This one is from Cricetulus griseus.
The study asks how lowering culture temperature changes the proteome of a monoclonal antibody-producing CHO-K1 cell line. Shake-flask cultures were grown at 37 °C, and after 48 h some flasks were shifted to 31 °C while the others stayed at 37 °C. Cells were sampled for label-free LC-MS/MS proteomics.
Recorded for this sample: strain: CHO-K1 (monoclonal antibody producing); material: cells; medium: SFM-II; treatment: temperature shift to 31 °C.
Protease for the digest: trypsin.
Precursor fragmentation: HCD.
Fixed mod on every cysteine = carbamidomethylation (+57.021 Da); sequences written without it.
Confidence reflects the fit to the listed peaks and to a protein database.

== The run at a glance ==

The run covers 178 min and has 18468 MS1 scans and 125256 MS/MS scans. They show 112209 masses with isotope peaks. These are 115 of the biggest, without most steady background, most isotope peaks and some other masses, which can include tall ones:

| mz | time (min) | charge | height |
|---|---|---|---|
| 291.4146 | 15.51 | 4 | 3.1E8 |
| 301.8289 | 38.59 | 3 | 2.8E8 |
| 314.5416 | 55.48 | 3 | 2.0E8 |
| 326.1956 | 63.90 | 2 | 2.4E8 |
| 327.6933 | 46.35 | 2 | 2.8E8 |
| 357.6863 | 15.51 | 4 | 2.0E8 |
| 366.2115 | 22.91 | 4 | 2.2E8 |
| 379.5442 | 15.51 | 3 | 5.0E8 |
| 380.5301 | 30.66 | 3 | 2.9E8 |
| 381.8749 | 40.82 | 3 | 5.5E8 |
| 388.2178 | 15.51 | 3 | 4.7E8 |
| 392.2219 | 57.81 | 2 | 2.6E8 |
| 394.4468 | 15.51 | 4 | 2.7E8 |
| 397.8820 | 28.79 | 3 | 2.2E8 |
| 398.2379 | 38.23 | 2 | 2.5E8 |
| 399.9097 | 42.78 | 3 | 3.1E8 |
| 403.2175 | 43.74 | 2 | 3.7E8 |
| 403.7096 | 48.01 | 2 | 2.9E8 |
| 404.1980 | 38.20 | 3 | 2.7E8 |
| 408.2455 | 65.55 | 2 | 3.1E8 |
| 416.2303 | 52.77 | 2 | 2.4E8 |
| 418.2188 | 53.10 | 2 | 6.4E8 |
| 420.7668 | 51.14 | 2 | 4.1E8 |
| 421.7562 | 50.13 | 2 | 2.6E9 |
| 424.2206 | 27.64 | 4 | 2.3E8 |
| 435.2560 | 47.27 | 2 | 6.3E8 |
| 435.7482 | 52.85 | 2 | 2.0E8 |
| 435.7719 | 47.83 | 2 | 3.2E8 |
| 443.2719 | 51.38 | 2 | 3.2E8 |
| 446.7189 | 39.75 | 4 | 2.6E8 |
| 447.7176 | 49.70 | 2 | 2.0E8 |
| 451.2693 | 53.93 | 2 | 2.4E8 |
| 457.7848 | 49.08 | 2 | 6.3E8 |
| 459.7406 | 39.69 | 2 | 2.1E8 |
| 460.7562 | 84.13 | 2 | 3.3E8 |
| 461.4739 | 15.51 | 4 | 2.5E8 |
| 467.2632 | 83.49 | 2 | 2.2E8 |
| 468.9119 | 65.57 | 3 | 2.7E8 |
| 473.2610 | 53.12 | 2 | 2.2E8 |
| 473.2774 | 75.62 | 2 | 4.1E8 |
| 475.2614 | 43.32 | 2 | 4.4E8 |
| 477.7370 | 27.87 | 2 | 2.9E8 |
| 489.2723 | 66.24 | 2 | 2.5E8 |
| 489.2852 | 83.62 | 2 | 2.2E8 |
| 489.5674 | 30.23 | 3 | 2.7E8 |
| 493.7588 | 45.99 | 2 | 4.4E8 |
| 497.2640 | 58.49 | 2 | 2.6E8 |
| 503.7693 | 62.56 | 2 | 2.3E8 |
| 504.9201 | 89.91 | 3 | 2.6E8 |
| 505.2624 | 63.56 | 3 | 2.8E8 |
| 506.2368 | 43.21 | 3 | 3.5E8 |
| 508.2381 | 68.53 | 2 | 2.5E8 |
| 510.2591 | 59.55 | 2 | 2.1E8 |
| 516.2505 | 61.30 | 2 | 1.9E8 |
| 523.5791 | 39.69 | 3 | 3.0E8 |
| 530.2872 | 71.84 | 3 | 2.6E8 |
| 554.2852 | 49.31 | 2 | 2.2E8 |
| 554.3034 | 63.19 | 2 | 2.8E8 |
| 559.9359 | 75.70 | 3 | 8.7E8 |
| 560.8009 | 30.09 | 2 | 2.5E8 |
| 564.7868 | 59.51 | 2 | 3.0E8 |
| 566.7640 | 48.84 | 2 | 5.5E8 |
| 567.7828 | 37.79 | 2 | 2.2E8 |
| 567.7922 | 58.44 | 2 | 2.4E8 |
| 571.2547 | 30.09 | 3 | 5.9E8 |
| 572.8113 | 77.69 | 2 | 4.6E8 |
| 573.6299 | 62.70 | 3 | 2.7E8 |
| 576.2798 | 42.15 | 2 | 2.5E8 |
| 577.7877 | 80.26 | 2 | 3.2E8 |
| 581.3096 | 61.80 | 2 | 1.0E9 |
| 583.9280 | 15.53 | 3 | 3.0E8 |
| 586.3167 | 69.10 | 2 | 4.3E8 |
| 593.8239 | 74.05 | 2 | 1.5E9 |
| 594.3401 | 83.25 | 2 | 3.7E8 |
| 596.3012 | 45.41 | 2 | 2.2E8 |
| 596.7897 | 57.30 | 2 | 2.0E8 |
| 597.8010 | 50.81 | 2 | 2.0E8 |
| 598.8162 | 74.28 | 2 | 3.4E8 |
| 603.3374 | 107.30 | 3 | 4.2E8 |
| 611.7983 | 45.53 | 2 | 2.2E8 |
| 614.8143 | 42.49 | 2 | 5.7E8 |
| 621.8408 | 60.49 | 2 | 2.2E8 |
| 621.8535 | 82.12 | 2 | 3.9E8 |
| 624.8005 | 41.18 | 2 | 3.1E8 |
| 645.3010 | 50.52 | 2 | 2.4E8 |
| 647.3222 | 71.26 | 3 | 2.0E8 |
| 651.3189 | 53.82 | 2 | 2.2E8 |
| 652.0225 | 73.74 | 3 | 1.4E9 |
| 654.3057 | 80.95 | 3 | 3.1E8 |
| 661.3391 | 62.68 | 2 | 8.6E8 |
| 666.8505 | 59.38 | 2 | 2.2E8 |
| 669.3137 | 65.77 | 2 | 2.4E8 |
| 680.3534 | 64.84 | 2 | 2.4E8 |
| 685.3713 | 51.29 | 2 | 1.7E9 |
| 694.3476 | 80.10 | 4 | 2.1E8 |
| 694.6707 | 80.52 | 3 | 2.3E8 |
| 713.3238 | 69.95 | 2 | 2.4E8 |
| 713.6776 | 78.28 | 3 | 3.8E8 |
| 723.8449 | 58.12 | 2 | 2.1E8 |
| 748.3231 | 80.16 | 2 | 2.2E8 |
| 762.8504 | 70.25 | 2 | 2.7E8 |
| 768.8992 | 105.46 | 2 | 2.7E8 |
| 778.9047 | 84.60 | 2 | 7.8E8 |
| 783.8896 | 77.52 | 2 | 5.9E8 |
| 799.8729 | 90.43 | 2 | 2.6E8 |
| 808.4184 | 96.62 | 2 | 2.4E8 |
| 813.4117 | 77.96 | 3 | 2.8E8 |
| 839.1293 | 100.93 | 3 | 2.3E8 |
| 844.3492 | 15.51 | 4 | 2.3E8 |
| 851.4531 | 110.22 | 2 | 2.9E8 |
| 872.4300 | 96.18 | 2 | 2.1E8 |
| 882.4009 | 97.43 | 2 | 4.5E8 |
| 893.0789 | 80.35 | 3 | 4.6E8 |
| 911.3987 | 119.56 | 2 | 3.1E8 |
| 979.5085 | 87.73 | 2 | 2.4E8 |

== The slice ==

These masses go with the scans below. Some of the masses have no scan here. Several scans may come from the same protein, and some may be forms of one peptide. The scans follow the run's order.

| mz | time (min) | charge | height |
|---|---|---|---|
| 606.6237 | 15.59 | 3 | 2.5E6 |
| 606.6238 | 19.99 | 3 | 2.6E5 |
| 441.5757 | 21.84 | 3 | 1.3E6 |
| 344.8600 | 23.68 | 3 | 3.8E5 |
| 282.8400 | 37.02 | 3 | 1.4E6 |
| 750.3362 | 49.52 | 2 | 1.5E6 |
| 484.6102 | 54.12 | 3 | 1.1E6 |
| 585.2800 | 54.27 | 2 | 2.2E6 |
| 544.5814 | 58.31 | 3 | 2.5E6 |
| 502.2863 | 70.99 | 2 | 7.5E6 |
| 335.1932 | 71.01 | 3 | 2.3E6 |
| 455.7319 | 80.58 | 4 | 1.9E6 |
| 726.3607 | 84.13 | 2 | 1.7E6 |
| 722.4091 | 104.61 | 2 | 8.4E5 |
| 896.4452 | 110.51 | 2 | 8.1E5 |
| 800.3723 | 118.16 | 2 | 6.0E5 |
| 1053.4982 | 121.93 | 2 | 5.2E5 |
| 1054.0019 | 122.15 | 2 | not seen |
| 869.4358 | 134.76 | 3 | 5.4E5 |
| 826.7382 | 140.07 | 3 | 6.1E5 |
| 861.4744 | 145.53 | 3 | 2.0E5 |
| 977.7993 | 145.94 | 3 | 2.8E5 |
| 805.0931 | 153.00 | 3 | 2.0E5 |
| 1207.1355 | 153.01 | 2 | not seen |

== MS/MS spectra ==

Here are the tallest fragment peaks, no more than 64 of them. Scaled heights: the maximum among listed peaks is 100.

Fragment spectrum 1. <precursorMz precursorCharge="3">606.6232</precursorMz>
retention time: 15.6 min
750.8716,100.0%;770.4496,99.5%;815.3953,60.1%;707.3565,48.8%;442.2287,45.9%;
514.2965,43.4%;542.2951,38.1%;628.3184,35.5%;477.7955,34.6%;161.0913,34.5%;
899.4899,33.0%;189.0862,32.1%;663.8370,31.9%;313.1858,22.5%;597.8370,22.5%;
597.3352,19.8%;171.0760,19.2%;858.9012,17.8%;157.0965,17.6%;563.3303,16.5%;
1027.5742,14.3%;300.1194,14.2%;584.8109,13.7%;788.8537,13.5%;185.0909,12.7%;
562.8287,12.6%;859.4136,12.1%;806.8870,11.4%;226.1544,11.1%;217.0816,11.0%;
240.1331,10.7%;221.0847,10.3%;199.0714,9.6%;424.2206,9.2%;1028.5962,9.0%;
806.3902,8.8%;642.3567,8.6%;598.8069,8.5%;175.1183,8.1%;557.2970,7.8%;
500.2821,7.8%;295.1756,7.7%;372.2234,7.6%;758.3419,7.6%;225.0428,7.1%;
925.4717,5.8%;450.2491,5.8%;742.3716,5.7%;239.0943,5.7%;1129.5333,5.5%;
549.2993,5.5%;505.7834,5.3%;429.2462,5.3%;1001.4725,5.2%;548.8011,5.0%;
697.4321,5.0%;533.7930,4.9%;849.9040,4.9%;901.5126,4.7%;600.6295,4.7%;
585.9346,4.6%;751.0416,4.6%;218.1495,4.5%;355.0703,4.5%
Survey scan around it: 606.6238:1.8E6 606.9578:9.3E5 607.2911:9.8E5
Annotation: 161.0913 is a2; 171.0760 is b2-H2O; 189.0862 is b2; 199.0714 is SE-H2O internal; 217.0816 is SE internal; 218.1495 is y2; 300.1194 is b3-H2O; 372.2234 is y4; 429.2462 is y5; 500.2821 is y6; 584.8109 is y12 2+; 600.6295 is precursor-H2O 3+; 628.3184 is y13 2+; 663.8370 is y14 2+; 707.3565 is y15 2+; 750.8716 is y16 2+; 806.3902 is y17-H2O 2+; 806.8870 is y17-NH3 2+; 815.3953 is y17 2+; 849.9040 is y18-H2O 2+; 858.9012 is y18 2+; 925.4717 is y10
ID: TSESSASSRPQAEAGPGAK
ID confidence: almost certain
Other contenders: -

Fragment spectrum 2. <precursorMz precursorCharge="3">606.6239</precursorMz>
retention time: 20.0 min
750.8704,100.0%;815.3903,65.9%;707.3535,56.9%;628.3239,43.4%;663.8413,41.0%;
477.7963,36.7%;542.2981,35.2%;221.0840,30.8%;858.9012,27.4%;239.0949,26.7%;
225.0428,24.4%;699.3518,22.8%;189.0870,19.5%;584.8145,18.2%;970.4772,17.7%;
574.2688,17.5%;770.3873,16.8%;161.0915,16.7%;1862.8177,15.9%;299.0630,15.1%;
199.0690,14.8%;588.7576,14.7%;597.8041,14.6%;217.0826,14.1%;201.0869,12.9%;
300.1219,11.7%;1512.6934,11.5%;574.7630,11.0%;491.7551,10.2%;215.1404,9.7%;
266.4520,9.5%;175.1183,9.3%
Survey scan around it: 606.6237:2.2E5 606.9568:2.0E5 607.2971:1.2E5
Same precursor as scan 1, but 4 min later. The peaks in common include scan 1's b2, y12 2+, y13 2+, y14 2+, y15 2+, y16 2+, y17 2+ and y18 2+.
Annotation: 161.0915 is a2; 189.0870 is b2; 199.0690 is SE-H2O internal; 201.0869 is AE internal; 217.0826 is SE internal; 300.1219 is b3-H2O; 584.8145 is y12 2+; 628.3239 is y13 2+; 663.8413 is y14 2+; 707.3535 is y15 2+; 750.8704 is y16 2+; 815.3903 is y17 2+; 858.9012 is y18 2+
ID: TSESSASSRPQAEAGPGAK
ID confidence: highly likely
Other contenders: -

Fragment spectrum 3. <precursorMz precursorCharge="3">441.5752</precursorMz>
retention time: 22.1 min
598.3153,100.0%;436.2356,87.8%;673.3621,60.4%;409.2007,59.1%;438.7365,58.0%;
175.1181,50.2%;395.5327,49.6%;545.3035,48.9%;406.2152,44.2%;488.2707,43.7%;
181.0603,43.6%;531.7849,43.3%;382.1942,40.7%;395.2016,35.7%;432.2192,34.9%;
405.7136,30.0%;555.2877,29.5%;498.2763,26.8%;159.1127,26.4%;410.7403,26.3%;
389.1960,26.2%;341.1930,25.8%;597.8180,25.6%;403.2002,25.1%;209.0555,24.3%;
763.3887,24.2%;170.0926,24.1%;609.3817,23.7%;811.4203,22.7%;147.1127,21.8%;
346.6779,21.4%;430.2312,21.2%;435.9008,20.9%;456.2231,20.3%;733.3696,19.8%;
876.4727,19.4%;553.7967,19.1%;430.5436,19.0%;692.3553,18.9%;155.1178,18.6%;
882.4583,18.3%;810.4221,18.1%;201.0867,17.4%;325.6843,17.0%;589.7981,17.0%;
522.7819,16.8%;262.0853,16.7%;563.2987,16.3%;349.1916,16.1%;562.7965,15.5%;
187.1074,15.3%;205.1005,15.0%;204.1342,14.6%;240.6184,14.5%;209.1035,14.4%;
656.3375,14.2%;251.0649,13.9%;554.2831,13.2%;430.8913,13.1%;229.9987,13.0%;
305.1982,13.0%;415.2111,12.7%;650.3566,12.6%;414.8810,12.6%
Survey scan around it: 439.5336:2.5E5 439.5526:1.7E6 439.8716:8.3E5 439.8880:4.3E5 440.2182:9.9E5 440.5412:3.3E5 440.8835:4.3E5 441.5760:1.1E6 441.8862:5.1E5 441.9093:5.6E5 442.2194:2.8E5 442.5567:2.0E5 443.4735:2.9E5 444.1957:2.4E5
Annotation: 175.1181 is y1; 325.6843 is b6 2+; 405.7136 is y6 2+; 432.2192 is y3; 435.9008 is precursor-NH3 3+; 545.3035 is y4; 597.8180 is y10 2+; 650.3566 is b6; 656.3375 is y5-NH3; 673.3621 is y5; 810.4221 is y6
ID: KAEIAHQLQER
ID confidence: almost certain
Other contenders: -

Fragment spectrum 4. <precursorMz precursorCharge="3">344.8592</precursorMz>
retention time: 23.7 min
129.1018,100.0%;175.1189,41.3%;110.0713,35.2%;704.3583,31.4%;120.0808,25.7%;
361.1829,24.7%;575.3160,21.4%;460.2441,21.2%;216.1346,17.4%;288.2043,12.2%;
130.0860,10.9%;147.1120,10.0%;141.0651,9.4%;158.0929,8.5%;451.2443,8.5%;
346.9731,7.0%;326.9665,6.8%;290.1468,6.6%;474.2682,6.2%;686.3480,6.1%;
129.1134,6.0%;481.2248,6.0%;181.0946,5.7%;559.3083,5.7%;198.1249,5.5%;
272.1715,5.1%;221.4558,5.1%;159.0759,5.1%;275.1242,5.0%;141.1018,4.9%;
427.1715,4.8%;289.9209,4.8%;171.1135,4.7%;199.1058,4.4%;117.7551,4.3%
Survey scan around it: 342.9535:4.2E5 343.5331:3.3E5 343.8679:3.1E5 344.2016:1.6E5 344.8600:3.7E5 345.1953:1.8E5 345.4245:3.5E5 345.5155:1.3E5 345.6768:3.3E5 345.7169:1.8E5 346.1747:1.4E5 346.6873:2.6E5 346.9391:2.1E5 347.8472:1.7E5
Annotation: 129.1134 is immonium R; 158.0929 is y1-NH3; 175.1189 is y1; 181.0946 is y3 2+; 290.1468 is y2; 361.1829 is y3; 451.2443 is y8-H2O 2+; 460.2441 is y8 2+; 474.2682 is y4; 559.3083 is b5; 575.3160 is y5; 686.3480 is y6-H2O; 704.3583 is y6
ID: ISKETLADR
ID confidence: almost certain
Other contenders: -

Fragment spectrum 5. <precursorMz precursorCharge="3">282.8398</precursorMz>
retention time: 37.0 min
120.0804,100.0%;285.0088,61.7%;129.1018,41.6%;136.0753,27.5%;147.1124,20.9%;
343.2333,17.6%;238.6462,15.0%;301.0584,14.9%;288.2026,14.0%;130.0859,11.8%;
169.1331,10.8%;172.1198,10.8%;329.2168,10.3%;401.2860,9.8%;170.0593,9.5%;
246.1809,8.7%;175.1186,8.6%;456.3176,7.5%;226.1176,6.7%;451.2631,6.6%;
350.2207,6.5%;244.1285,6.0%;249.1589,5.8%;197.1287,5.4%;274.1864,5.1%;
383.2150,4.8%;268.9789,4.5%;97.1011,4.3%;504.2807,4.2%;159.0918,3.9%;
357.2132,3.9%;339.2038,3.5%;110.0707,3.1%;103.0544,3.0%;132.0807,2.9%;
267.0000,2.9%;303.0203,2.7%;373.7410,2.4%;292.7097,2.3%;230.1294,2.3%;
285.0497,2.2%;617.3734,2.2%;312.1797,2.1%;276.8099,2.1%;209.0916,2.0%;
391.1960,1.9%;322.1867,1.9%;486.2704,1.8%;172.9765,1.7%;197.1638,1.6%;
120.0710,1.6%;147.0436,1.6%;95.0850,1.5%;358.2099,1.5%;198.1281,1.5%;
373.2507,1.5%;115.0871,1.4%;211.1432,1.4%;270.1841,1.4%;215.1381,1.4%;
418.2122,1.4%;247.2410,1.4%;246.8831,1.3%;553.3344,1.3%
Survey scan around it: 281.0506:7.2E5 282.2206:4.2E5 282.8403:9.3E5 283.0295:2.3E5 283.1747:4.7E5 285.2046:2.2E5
Annotation: 120.0804 is immonium F; 129.1018 is y1-H2O; 130.0859 is y1-NH3; 147.1124 is y1; 172.1198 is y3 2+; 244.1285 is b4-NH3 2+; 246.1809 is y2; 292.7097 is y5 2+; 343.2333 is y3; 350.2207 is y6 2+; 357.2132 is DKL internal; 391.1960 is b3; 456.3176 is y4; 486.2704 is b4-H2O; 504.2807 is b4
ID: FDKLPVK
ID confidence: almost certain
Other contenders: -

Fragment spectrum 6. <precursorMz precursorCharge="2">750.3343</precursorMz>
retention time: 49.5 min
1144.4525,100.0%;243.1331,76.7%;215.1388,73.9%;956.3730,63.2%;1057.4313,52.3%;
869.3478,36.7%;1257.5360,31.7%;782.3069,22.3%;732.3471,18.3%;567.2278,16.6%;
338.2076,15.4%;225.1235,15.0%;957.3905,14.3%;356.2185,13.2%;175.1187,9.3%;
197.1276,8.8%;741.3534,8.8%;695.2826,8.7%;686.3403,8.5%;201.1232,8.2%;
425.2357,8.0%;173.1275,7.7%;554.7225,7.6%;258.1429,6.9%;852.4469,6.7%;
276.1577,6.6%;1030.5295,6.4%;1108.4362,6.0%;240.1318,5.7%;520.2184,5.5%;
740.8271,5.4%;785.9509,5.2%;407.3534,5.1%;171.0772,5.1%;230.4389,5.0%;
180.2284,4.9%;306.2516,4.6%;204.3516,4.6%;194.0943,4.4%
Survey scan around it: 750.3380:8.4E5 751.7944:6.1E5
Annotation: 173.1275 is LS-CO internal; 201.1232 is LS internal; 215.1388 is a2; 225.1235 is b2-H2O; 243.1331 is b2; 258.1429 is y2-H2O; 276.1577 is y2; 338.2076 is b3-H2O; 356.2185 is b3; 425.2357 is b4-H2O; 520.2184 is y9-H2O 2+; 567.2278 is y4; 695.2826 is y5; 782.3069 is y6; 869.3478 is y7; 956.3730 is y8; 1057.4313 is y9; 1144.4525 is y10; 1257.5360 is y11
ID: ELLSTSSSQCMEK
ID confidence: almost certain
Other contenders: -

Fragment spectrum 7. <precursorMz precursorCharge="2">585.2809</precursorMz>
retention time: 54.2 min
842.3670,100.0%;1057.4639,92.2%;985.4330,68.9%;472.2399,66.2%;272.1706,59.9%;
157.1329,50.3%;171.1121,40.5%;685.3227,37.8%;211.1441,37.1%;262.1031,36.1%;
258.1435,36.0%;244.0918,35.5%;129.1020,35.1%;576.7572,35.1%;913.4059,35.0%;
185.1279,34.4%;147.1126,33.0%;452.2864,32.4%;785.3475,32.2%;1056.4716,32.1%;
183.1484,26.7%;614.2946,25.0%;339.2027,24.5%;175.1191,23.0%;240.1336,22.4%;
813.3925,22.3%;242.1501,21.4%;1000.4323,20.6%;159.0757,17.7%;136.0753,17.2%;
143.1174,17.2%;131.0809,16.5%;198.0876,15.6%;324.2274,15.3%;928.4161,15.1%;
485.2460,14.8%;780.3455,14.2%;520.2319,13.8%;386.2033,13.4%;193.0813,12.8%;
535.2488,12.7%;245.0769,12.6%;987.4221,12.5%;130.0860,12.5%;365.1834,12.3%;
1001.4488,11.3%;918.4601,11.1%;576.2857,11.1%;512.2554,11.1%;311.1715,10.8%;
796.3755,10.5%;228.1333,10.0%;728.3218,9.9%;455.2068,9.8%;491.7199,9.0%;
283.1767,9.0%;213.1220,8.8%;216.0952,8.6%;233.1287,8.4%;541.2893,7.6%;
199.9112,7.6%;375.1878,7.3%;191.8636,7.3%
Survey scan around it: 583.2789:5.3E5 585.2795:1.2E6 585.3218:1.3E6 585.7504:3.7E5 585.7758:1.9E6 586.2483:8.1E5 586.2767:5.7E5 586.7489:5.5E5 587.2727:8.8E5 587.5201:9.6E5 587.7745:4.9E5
Annotation: 136.0753 is immonium Y; 157.1329 is a2; 175.1191 is y1; 185.1279 is b2; 242.1501 is b3; 244.0918 is AGD internal; 485.2460 is y3; 520.2319 is y9-NH3 2+; 576.2857 is precursor-H2O 2+; 614.2946 is y4; 685.3227 is b7; 796.3755 is y6-NH3; 813.3925 is y6; 928.4161 is y7; 985.4330 is y8; 1056.4716 is y9
ID: LAGDQAEFYR
ID confidence: almost certain
Other contenders: -

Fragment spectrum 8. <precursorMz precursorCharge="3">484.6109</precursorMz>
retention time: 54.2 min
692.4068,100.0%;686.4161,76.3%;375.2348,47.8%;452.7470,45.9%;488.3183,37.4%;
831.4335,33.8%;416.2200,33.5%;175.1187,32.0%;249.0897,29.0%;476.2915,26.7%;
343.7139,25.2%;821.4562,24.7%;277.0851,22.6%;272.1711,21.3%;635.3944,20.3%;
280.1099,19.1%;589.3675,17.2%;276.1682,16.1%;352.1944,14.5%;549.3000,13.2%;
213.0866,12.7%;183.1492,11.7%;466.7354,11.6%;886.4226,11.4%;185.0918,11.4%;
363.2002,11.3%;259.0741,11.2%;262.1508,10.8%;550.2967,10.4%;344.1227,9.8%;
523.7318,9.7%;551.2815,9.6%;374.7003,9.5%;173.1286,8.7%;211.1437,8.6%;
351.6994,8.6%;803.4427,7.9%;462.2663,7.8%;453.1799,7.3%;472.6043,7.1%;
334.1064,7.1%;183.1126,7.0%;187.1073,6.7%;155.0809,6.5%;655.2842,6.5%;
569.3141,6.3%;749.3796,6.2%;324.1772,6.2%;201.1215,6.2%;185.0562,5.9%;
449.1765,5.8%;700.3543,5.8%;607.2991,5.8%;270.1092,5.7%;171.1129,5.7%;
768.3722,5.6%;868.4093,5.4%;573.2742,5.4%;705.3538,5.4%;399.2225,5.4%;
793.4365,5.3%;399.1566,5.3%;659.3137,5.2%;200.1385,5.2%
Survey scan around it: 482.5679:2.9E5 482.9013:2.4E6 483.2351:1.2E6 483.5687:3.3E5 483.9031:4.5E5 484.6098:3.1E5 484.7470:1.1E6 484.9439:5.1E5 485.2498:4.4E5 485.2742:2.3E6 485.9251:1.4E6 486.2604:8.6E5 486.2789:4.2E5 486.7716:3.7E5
Annotation: 175.1187 is y1; 200.1385 is a2; 262.1508 is y2; 324.1772 is b6-H2O 2+; 343.7139 is y6 2+; 363.2002 is y3; 374.7003 is b7-H2O 2+; 476.2915 is y4; 550.2967 is b5-H2O; 551.2815 is b5-NH3; 589.3675 is y5; 686.4161 is y6; 749.3796 is b7-NH3
ID: QVKPDPTPLLTSR
ID confidence: almost certain
Other contenders: -
Likely co-fragmented peptide: M[+15.9949]EGFIVTR (2+, m/z 484.74): 276.1682 is y2; 277.0851 is b2; 334.1064 is b3; 375.2348 is y3; 488.3183 is y4; 692.4068 is y6; 821.4562 is y7

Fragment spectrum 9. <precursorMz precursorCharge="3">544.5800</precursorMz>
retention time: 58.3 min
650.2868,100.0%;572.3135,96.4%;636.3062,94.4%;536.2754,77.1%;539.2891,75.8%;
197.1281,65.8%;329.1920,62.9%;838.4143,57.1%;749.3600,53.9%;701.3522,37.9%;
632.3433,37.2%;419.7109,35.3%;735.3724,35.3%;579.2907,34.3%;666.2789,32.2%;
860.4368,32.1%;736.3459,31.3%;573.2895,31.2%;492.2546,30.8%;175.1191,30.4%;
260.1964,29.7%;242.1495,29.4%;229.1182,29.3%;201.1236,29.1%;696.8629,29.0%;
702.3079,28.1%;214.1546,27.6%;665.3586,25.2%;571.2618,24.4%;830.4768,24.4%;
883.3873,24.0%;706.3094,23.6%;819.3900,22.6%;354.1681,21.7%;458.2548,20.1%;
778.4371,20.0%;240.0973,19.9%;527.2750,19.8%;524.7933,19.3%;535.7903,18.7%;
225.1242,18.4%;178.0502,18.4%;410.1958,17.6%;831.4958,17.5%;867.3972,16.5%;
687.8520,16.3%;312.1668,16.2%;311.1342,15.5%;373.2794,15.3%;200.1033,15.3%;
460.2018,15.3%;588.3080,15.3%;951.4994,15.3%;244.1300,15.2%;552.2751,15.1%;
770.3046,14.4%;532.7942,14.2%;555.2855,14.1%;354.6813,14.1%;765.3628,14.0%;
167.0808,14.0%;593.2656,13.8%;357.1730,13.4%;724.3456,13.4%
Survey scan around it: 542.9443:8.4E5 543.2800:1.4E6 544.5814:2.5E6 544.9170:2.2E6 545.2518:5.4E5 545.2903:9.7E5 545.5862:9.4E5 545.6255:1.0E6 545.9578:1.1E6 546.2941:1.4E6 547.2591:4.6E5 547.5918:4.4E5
Annotation: 175.1191 is y1; 201.1236 is a2; 229.1182 is b2; 312.1668 is y3-NH3; 329.1920 is y3; 458.2548 is b4; 460.2018 is DKTD internal; 492.2546 is y4; 555.2855 is b5-H2O; 573.2895 is b5; 579.2907 is y5; 636.3062 is y6; 702.3079 is y12 2+; 736.3459 is b6; 765.3628 is y7; 867.3972 is b7
ID: IDKTDYMEGSYGPR
ID confidence: more likely than not
Other contenders: -

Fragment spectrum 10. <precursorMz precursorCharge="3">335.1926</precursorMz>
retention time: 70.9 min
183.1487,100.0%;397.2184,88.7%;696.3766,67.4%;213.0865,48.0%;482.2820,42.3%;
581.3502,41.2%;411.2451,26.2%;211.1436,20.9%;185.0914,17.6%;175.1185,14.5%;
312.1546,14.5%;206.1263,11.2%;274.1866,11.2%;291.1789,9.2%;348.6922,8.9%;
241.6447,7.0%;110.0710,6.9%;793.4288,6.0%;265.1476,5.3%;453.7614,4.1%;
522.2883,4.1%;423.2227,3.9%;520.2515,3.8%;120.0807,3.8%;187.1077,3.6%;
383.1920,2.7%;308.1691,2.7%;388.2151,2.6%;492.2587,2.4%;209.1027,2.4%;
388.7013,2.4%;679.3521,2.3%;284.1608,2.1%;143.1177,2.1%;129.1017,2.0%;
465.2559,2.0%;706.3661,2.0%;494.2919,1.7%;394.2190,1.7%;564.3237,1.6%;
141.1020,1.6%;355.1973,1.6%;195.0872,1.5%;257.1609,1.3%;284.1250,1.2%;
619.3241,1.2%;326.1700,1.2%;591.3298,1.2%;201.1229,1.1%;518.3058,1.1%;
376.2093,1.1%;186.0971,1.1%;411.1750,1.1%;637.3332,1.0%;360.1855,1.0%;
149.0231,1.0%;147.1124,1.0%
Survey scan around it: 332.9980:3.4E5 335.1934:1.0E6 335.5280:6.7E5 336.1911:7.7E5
Annotation: 110.0710 is immonium H; 175.1185 is y1; 183.1487 is a2; 185.0914 is PD-CO internal; 186.0971 is PD-CO internal isotope; 206.1263 is y3 2+; 209.1027 is AH internal; 211.1436 is b2; 213.0865 is PD internal; 241.6447 is y4 2+; 257.1609 is y2-NH3; 265.1476 is y7 3+; 274.1866 is y2; 291.1789 is y5 2+; 308.1691 is VAH internal; 312.1546 is PDV internal; 326.1700 is LPD internal; 348.6922 is y6 2+; 383.1920 is PDVA internal; 388.2151 is y7-H2O 2+; 388.7013 is y7-NH3 2+; 394.2190 is y3-NH3; 397.2184 is y7 2+; 411.2451 is y3; 423.2227 is b4; 453.7614 is y8 2+; 465.2559 is y4-NH3; 482.2820 is y4; 520.2515 is PDVAH internal; 522.2883 is b5; 564.3237 is y5-NH3; 581.3502 is y5; 679.3521 is y6-NH3; 696.3766 is y6; 793.4288 is y7
ID: PLPDVAHVR
ID confidence: almost certain
Other contenders: -

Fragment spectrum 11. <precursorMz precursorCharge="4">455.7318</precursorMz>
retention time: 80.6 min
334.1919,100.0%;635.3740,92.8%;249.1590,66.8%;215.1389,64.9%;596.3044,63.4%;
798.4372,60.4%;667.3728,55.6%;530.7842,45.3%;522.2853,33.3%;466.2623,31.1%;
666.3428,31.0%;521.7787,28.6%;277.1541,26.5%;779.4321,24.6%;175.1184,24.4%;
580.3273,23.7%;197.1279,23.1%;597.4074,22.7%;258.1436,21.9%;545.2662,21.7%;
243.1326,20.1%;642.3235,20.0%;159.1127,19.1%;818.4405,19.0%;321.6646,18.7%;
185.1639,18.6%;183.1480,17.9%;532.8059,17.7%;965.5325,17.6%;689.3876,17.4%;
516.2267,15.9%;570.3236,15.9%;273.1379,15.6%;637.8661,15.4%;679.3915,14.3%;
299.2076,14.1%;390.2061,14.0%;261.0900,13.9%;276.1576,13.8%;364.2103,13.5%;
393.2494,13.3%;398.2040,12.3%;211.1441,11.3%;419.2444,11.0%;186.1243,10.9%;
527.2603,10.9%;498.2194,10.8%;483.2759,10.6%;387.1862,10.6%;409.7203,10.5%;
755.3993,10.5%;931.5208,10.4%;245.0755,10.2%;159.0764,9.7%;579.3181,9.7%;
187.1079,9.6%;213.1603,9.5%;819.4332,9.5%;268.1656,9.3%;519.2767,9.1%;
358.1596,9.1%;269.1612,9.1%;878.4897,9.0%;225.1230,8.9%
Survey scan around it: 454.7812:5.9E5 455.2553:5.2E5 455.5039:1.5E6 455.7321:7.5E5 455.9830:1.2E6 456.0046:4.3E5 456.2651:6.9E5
Annotation: 159.0764 is b2; 175.1184 is y1; 358.1596 is LDE internal; 387.1862 is b4; 409.7203 is y6 2+; 466.2623 is y7 2+; 498.2194 is b5-H2O; 516.2267 is b5; 521.7787 is y8-H2O 2+; 522.2853 is y8-H2O 2+ isotope; 530.7842 is y8 2+; 596.3044 is y9 2+; 689.3876 is y5; 818.4405 is y6; 931.5208 is y7
ID: SALDEIMELEEEKKR
ID confidence: almost certain
Other contenders: -
Likely co-fragmented peptide: LYIEFVK (2+, m/z 456.26): 277.1541 is b2; 393.2494 is y3; 519.2767 is b4; 635.3740 is y5; 666.3428 is b5; 798.4372 is y6

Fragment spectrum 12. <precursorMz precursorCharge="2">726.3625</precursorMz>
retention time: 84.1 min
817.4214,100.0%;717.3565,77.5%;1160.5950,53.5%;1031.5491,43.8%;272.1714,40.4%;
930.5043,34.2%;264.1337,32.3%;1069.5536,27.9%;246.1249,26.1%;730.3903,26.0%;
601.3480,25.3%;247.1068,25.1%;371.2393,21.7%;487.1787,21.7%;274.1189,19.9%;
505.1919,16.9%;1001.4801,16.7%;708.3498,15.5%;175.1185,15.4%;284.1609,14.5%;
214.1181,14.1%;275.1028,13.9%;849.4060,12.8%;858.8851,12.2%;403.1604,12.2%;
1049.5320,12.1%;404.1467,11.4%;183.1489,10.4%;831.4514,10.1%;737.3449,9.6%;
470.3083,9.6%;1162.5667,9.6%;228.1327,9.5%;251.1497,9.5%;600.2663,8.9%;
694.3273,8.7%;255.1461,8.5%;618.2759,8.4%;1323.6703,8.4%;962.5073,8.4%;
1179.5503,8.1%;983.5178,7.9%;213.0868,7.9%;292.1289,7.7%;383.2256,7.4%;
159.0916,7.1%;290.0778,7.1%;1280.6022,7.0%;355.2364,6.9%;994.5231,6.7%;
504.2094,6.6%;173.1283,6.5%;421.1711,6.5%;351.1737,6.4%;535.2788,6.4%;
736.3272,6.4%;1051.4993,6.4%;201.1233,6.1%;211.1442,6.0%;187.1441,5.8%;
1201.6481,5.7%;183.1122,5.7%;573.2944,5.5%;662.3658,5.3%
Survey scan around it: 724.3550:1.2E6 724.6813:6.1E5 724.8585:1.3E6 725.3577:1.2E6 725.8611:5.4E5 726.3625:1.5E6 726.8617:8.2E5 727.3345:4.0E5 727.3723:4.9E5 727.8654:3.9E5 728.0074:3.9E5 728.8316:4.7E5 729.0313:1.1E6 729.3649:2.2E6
Annotation: 173.1283 is LS-CO internal; 175.1185 is y1; 183.1122 is LS-H2O internal; 201.1233 is LS internal; 255.1461 is y2-NH3; 264.1337 is a2; 272.1714 is y2; 274.1189 is b2-H2O; 275.1028 is b2-NH3; 292.1289 is b2; 371.2393 is y3; 403.1604 is b3-H2O; 404.1467 is b3-NH3; 421.1711 is b3; 470.3083 is y4; 504.2094 is b4-H2O; 505.1919 is b4-NH3; 601.3480 is y5; 618.2759 is b5-NH3; 717.3565 is precursor-H2O 2+; 730.3903 is y6; 817.4214 is y7; 930.5043 is y8; 1031.5491 is y9; 1160.5950 is y10; 1323.6703 is y11
ID: QYETLSEMVVPR
ID confidence: almost certain
Other contenders: -

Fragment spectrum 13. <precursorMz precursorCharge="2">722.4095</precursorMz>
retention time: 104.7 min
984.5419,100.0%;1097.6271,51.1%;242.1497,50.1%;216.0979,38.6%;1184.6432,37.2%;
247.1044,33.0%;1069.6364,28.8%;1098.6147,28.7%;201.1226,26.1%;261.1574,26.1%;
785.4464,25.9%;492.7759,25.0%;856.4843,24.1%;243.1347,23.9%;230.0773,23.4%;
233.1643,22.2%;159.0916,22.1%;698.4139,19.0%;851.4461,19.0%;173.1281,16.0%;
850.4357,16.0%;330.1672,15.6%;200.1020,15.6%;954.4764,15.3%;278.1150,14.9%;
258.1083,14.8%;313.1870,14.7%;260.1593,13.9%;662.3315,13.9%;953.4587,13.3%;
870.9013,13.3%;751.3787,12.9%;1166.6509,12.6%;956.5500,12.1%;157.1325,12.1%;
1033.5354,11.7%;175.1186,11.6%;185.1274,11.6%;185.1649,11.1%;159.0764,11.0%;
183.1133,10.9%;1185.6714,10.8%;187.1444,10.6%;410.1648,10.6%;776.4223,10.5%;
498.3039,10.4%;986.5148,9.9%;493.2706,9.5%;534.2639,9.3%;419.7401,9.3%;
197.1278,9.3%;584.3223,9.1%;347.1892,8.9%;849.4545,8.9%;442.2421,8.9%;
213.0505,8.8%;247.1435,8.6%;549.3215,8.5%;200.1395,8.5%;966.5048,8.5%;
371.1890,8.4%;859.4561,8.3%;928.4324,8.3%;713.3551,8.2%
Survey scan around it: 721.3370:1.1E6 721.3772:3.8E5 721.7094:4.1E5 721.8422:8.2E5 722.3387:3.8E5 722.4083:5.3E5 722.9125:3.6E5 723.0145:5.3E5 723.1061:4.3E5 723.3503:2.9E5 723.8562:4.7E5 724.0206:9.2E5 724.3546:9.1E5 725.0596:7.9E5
Annotation: 242.1497 is y2-H2O; 243.1347 is y2-NH3; 260.1593 is y2; 313.1870 is AQL internal; 330.1672 is y3-NH3; 347.1892 is y3; 419.7401 is b8-H2O 2+; 492.7759 is b9 2+; 498.3039 is b4; 549.3215 is b10 2+; 584.3223 is b11-NH3 2+; 698.4139 is b6; 785.4464 is b7; 856.4843 is b8; 956.5500 is a9; 984.5419 is b9; 1069.6364 is a10; 1097.6271 is b10; 1166.6509 is b11-H2O; 1184.6432 is b11
ID: IRIDSLSAQLSQL
ID confidence: almost certain
Other contenders: -

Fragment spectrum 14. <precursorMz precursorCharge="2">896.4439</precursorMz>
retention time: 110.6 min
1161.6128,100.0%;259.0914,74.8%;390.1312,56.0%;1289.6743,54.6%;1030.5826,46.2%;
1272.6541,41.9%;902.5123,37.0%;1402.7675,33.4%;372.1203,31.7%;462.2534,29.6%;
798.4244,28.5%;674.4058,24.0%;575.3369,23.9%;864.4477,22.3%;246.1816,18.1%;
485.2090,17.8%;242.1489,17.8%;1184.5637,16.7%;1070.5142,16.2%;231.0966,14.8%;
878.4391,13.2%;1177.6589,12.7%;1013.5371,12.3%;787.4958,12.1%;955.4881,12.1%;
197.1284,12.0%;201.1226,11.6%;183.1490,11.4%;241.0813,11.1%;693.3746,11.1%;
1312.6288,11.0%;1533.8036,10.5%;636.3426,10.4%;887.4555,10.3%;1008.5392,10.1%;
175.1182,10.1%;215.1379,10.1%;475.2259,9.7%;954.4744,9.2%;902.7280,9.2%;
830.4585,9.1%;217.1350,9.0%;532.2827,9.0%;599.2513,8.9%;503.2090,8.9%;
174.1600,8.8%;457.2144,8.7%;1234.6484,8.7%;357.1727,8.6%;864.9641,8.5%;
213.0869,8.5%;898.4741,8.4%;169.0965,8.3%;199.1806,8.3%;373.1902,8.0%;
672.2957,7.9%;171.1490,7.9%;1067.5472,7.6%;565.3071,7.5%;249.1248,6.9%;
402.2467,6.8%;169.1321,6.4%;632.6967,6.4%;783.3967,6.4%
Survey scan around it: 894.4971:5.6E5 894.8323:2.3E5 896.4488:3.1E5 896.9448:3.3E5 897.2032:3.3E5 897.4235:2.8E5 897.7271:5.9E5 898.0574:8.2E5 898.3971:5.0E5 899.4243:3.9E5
Annotation: 201.1226 is LS internal; 231.0966 is a2; 241.0813 is b2-H2O; 242.1489 is LQ internal; 246.1816 is y2; 259.0914 is b2; 357.1727 is QDI internal; 372.1203 is b3-H2O; 373.1902 is MLQ internal; 390.1312 is b3; 462.2534 is y4; 485.2090 is b4-H2O; 503.2090 is b4; 575.3369 is y5; 636.3426 is y11-H2O 2+; 674.4058 is y6; 693.3746 is y12-NH3 2+; 787.4958 is y7; 902.5123 is y8; 1013.5371 is y9-NH3; 1030.5826 is y9; 1161.6128 is y10; 1272.6541 is y11-NH3; 1289.6743 is y11; 1312.6288 is b11-H2O; 1402.7675 is y12; 1533.8036 is y13
ID: EEMLQMQDIVLSEVK
ID confidence: almost certain
Other contenders: -

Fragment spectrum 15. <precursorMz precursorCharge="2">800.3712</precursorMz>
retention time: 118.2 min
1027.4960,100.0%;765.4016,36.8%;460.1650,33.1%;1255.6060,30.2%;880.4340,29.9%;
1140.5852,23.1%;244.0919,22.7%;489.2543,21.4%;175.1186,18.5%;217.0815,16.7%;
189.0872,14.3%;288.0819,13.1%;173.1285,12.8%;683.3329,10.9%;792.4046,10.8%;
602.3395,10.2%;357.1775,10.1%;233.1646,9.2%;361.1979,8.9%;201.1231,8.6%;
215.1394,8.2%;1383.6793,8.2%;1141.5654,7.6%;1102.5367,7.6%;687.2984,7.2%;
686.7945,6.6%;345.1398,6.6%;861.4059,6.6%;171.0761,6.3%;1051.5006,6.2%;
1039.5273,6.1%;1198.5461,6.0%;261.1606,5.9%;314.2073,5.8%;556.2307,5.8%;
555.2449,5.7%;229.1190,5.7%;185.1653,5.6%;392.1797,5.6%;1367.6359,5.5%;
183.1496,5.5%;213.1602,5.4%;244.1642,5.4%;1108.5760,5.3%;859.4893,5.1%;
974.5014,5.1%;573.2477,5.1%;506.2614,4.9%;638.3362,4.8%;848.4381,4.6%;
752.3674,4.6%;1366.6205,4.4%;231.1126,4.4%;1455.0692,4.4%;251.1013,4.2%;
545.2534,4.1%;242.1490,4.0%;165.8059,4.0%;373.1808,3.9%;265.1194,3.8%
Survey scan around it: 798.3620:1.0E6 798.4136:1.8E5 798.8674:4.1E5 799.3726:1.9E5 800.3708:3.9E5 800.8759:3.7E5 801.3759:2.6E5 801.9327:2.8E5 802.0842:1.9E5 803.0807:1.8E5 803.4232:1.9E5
Annotation: 175.1186 is y1; 189.0872 is a2; 201.1231 is DI-CO internal; 217.0815 is b2; 229.1190 is DI internal; 233.1646 is IF-CO internal; 242.1490 is IQ internal; 244.0919 is QD internal; 261.1606 is IF internal; 345.1398 is b3; 357.1775 is QDI internal; 361.1979 is y2; 392.1797 is DYI internal; 460.1650 is b4; 489.2543 is y3; 545.2534 is a5; 555.2449 is b5-H2O; 573.2477 is b5; 602.3395 is y4; 683.3329 is y10-H2O 2+; 765.4016 is y5; 880.4340 is y6; 1027.4960 is y7; 1140.5852 is y8; 1255.6060 is y9; 1383.6793 is y10
ID: SEQDIFDYIQWR
ID confidence: almost certain
Other contenders: -

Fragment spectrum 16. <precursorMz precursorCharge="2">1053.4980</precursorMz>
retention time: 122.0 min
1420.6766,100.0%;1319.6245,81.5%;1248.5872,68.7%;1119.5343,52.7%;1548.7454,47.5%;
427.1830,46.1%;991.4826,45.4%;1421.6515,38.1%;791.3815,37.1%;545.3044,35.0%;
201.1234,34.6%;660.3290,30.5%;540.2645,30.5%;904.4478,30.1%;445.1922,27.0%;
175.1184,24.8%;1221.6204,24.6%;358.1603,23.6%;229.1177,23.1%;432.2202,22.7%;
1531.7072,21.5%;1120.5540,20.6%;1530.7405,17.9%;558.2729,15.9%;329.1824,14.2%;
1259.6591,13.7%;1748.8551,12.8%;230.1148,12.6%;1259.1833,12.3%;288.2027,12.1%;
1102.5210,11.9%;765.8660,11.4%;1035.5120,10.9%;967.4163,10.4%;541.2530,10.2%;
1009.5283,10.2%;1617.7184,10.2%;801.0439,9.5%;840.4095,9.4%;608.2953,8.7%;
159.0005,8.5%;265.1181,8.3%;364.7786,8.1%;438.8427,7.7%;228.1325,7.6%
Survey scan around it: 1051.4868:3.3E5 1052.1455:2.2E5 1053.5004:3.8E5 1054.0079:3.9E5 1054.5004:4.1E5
Annotation: 175.1184 is y1; 201.1234 is a2; 229.1177 is b2; 230.1148 is QT internal; 329.1824 is SLQ internal; 358.1603 is b3; 427.1830 is b4-H2O; 432.2202 is y3; 445.1922 is b4; 540.2645 is b5-H2O; 545.3044 is y4; 558.2729 is b5; 660.3290 is y5; 765.8660 is y13-H2O 2+; 840.4095 is b8-H2O; 904.4478 is y7; 991.4826 is y8; 1102.5210 is y9-NH3; 1119.5343 is y9; 1248.5872 is y10; 1319.6245 is y11; 1420.6766 is y12; 1531.7072 is y13-NH3; 1548.7454 is y13; 1748.8551 is y15
ID: DLESLQTAEQSLMDLQER
ID confidence: almost certain
Other contenders: -

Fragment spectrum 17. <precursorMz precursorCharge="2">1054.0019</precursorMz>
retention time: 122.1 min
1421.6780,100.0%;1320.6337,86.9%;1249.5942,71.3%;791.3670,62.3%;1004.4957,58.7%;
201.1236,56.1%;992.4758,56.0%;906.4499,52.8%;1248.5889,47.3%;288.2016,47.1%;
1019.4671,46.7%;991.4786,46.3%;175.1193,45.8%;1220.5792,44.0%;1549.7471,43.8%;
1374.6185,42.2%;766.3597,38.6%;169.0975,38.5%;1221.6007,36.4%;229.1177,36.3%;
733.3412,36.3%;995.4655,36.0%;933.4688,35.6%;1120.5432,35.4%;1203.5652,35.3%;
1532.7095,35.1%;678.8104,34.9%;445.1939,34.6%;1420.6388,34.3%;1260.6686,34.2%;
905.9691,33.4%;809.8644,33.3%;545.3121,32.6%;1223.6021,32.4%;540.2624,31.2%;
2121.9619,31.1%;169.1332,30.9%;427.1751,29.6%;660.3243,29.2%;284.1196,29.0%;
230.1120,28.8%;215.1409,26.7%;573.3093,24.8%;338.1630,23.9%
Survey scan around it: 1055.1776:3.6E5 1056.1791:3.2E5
Against scan 16, the neutral mass is about 1.01 Da heavier. Recurring here: that scan's b2, b4, y1, y4, y5 and y8. Moved by the same mass: scan 16's y9 to 1120.5432, y10 to 1249.5942, y11 to 1320.6337, y12 to 1421.6780, y13 to 1549.7471.
Annotation: 175.1193 is y1; 201.1236 is a2; 229.1177 is b2; 427.1751 is b4-H2O; 445.1939 is b4; 540.2624 is b5-H2O; 545.3121 is y4; 660.3243 is y5; 766.3597 is y13-H2O 2+; 791.3670 is y6; 991.4786 is y8; 992.4758 is y8 isotope; 1120.5432 is y9; 1203.5652 is b11; 1249.5942 is y10; 1320.6337 is y11; 1421.6780 is y12; 1532.7095 is y13-NH3; 1549.7471 is y13
ID: DLESLQTAEQ[+0.9840]SLMDLQER
ID confidence: more likely than not
Other contenders: -

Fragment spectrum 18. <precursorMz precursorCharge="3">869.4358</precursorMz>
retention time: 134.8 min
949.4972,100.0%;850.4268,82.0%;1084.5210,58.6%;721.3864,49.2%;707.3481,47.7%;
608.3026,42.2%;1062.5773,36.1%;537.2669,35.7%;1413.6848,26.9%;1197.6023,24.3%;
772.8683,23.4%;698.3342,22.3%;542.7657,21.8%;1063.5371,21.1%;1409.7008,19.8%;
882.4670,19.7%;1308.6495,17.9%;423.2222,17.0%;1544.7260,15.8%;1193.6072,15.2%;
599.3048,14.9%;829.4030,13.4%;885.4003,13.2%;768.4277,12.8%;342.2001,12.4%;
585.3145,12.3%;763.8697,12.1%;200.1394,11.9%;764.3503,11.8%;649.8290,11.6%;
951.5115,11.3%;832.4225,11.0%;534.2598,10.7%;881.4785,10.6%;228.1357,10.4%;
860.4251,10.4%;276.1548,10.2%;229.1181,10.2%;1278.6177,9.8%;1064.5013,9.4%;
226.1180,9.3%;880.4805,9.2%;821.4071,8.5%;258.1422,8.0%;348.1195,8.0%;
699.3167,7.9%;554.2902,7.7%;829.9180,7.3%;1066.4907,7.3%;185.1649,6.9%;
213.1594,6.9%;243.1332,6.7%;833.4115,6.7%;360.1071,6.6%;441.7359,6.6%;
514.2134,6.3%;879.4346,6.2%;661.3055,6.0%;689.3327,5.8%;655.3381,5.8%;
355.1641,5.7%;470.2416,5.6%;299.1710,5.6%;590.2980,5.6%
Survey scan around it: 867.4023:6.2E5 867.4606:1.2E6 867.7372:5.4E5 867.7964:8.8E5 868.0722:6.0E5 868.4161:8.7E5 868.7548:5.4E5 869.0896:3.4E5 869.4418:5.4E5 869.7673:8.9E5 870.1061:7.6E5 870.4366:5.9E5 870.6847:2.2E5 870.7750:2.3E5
Annotation: 185.1649 is LV-CO internal; 200.1394 is b2; 213.1594 is LV internal; 226.1180 is PQ internal; 228.1357 is LN internal; 229.1181 is DI internal; 243.1332 is EL internal; 258.1422 is y2-H2O; 276.1548 is y2; 299.1710 is LAN internal; 342.2001 is LVE internal; 348.1195 is TDM internal; 423.2222 is y3; 441.7359 is b8 2+; 534.2598 is b10-NH3 2+; 537.2669 is y4; 542.7657 is b10 2+; 554.2902 is b5; 590.2980 is y5-H2O; 599.3048 is b11 2+; 608.3026 is y5; 649.8290 is b12 2+; 655.3381 is b6; 698.3342 is b13-H2O 2+; 707.3481 is b13 2+; 721.3864 is y6; 763.8697 is b14-H2O 2+; 764.3503 is b14-NH3 2+; 768.4277 is b7; 772.8683 is b14 2+; 829.4030 is b15 2+; 832.4225 is y7-H2O; 833.4115 is y7-NH3; 850.4268 is y7; 882.4670 is b8; 949.4972 is y8; 1062.5773 is y9; 1084.5210 is b10; 1193.6072 is y10; 1197.6023 is b11; 1308.6495 is y11; 1409.7008 is y12; 1413.6848 is b13; 1544.7260 is b14
ID: KAPQETLNSDITDMLVELANFEK
ID confidence: almost certain
Other contenders: -

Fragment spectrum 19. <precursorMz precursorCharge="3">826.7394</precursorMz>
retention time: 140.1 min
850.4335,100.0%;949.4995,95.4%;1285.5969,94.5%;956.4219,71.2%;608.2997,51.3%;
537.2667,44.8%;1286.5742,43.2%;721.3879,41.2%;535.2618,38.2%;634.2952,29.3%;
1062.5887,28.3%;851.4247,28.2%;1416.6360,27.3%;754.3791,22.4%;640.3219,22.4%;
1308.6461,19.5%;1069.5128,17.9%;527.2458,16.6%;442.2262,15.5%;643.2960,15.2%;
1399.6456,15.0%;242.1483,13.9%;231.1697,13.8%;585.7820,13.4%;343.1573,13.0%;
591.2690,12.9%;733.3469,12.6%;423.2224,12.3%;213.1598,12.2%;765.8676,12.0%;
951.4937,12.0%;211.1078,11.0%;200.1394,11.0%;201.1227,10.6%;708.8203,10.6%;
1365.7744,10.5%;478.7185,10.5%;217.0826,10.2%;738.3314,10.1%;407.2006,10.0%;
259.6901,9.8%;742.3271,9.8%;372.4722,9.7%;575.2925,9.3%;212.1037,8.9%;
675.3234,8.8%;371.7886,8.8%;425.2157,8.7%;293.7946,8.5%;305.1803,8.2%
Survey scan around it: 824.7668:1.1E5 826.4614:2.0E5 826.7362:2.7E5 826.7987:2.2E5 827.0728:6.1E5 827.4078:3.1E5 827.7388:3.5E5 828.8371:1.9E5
Compared with scan 18, the neutral mass is about 128.09 Da lighter. Shared peaks include that scan's y3, y4, y5, y6, y7, y8, y9 and y11. Shifted by that mass: that scan's b6 to 527.2458 (b5 here), b8 to 754.3791 (b7 here), b10 to 956.4219 (b9 here), b11 to 1069.5128 (b10 here), b13 to 1285.5969 (b12 here).
Annotation: 213.1598 is LV internal; 217.0826 is TD internal; 423.2224 is y3; 527.2458 is b5; 537.2667 is y4; 591.2690 is y5-NH3; 608.2997 is y5; 640.3219 is b6; 721.3879 is y6; 754.3791 is b7; 850.4335 is y7; 949.4995 is y8; 956.4219 is b9; 1062.5887 is y9; 1069.5128 is b10; 1285.5969 is b12; 1308.6461 is y11; 1416.6360 is b13
ID: APQETLNSDITDMLVELANFEK
ID confidence: highly likely
Other contenders: -

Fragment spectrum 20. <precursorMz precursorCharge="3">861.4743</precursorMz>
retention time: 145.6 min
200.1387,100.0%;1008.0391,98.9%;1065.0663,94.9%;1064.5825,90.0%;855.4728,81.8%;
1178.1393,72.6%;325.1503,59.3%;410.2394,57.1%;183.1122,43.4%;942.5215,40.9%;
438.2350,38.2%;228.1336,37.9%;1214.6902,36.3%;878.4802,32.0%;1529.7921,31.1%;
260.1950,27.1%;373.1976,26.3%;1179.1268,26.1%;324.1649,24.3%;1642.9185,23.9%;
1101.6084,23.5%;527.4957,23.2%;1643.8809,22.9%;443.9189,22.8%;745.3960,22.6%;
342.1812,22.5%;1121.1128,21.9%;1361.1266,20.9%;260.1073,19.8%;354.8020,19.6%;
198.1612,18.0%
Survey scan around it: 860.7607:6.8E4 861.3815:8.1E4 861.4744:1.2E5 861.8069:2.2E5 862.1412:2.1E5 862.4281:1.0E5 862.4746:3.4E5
Annotation: 200.1387 is a2; 228.1336 is b2; 260.1073 is MQ internal; 260.1950 is y2; 324.1649 is b3-H2O; 325.1503 is b3-NH3; 342.1812 is b3; 438.2350 is b4-NH3; 745.3960 is y6; 855.4728 is precursor-H2O 3+; 878.4802 is y15 2+; 942.5215 is y16 2+; 1008.0391 is y17 2+; 1064.5825 is y18 2+; 1101.6084 is y9; 1121.1128 is y19 2+; 1178.1393 is y20 2+; 1214.6902 is y10; 1529.7921 is y13; 1642.9185 is y14
ID: QVNILMQLLDEALKEVDQIELK
ID confidence: almost certain
Other contenders: -

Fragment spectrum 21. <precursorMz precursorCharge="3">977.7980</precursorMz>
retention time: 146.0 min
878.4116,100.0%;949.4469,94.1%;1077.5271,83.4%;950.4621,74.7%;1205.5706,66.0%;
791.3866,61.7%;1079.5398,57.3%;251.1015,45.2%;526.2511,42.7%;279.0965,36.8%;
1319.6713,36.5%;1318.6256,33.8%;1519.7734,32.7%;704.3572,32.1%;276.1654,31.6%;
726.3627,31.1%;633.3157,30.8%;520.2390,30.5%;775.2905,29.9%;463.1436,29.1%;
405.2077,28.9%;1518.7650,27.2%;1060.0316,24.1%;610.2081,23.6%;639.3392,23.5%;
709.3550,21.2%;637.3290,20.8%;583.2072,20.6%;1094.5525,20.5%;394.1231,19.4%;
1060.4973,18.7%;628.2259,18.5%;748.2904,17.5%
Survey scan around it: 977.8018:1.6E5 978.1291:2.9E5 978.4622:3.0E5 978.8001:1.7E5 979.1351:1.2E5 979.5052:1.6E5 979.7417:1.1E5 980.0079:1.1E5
Annotation: 251.1015 is a2; 276.1654 is y2; 279.0965 is b2; 394.1231 is b3; 405.2077 is y3; 463.1436 is b4-H2O; 520.2390 is y4; 526.2511 is PIAED internal; 610.2081 is b5-H2O; 628.2259 is b5; 633.3157 is y5; 704.3572 is y6; 775.2905 is b6; 791.3866 is y7; 878.4116 is y8; 949.4469 is y9; 1060.4973 is y10-NH3; 1077.5271 is y10; 1205.5706 is y11; 1318.6256 is y24-NH3 2+; 1518.7650 is y14; 1519.7734 is y14 isotope
ID: DYDSFFPIAEDISLLQQASSALDETR
ID confidence: almost certain
Other contenders: -

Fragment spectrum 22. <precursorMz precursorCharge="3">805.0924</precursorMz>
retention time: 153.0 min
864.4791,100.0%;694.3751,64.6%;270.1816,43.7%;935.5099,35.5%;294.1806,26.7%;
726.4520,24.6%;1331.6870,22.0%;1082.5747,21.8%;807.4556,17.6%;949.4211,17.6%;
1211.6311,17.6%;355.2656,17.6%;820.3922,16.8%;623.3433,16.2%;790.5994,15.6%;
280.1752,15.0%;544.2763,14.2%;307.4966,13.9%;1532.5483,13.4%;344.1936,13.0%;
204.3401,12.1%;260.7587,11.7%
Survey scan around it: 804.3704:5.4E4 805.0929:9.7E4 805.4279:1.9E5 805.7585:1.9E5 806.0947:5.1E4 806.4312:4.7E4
Annotation: 270.1816 is b3; 294.1806 is y2; 344.1936 is PFV internal; 544.2763 is PFVAE internal; 623.3433 is y5; 694.3751 is y6; 726.4520 is b7; 807.4556 is y7; 864.4791 is y8; 935.5099 is y9; 1082.5747 is y10; 1211.6311 is y11; 1331.6870 is b12
ID: VGILPFVAEFEEFAGLAESIFK
ID confidence: highly likely
Other contenders: -

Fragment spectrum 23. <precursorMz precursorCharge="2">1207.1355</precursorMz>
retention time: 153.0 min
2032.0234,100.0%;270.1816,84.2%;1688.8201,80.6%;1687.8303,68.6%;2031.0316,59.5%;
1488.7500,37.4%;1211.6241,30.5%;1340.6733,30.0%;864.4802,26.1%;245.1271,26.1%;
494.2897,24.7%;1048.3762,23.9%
The same neutral mass as scan 22, at another charge and at about the same time. Recurring here: scan 22's b3, y8 and y11.
Annotation: 245.1271 is PF internal; 270.1816 is b3; 494.2897 is y4; 864.4802 is y8; 1211.6241 is y11; 1340.6733 is y12; 1687.8303 is y15; 1688.8201 is y15 isotope; 2031.0316 is y18; 2032.0234 is y18 isotope
ID: VGILPFVAEFEEFAGLAESIFK
ID confidence: highly likely
Other contenders: -

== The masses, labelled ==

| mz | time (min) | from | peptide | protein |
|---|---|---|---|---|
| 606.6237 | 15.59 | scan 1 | TSESSASSRPQAEAGPGAK | Zc3h11a |
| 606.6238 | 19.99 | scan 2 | TSESSASSRPQAEAGPGAK | Zc3h11a |
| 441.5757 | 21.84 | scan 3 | KAEIAHQLQER | Oxa1l |
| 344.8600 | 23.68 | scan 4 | ISKETLADR | Hnrnpul2 |
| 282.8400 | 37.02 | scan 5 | FDKLPVK | Arid1a |
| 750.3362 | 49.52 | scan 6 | ELLSTSSSQCMEK | Wdr91 |
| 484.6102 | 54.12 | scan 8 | QVKPDPTPLLTSR | Activating signal cointegrator 1 complex subunit 2 isoform 1 (A0A061IQW0) |
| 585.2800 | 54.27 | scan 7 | LAGDQAEFYR | Oxa1l |
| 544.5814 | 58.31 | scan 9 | IDKTDYMEGSYGPR (uncertain) | - |
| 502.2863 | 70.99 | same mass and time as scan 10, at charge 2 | PLPDVAHVR | Cytochrome c oxidase subunit 4 (G3GRW1) |
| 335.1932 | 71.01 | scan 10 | PLPDVAHVR | Cytochrome c oxidase subunit 4 (G3GRW1) |
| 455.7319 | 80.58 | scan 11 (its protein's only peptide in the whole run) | SALDEIMELEEEKKR | Kin (rests on one peptide) |
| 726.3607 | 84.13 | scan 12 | QYETLSEMVVPR | Atp6v1c1 |
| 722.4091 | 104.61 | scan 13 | IRIDSLSAQLSQL | Lmna |
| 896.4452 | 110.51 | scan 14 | EEMLQMQDIVLSEVK | Polb |
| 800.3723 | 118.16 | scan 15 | SEQDIFDYIQWR | Polb |
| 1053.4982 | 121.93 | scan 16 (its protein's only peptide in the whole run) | DLESLQTAEQSLMDLQER | Stim2 (rests on one peptide) |
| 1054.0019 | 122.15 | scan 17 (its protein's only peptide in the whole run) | DLESLQTAEQ[+0.9840]SLMDLQER (uncertain) | Stim2, if the peptide is right (rests on one peptide) |
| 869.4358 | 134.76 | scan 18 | KAPQETLNSDITDMLVELANFEK | Polb |
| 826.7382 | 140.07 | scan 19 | APQETLNSDITDMLVELANFEK | Polb |
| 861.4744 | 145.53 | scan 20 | QVNILMQLLDEALKEVDQIELK | Exocyst complex component 1 (A0A061IHG8) |
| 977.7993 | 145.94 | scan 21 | DYDSFFPIAEDISLLQQASSALDETR | Activating signal cointegrator 1 complex subunit 2 isoform 1 (A0A061IQW0) |
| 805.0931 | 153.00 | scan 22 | VGILPFVAEFEEFAGLAESIFK | Exocyst complex component 1 (A0A061IHG8) |
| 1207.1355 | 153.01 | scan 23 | VGILPFVAEFEEFAGLAESIFK | Exocyst complex component 1 (A0A061IHG8) |

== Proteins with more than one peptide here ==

- Scans 3 and 7: 2 peptides of Mitochondrial inner membrane protein OXA1L (Oxa1l, G3HRC8). These scans cover residues 184-193 and 367-377 of its 433 residues.
- Scans 8 and 21: 2 peptides of Activating signal cointegrator 1 complex subunit 2 isoform 1 (H671_1g1175, A0A061IQW0). These scans cover residues 502-527 and 659-671 of its 885 residues.
- Scans 14, 15, 18 and 19: 4 peptides of DNA polymerase (Polb, G3HHH7). These scans cover residues 5-27, 153-167 and 315-326 of its 335 residues.
- Scans 20, 22 and 23: 2 peptides of Exocyst complex component 1 (H671_1g3558, A0A061IHG8). These scans cover residues 220-241 and 678-699 of its 903 residues.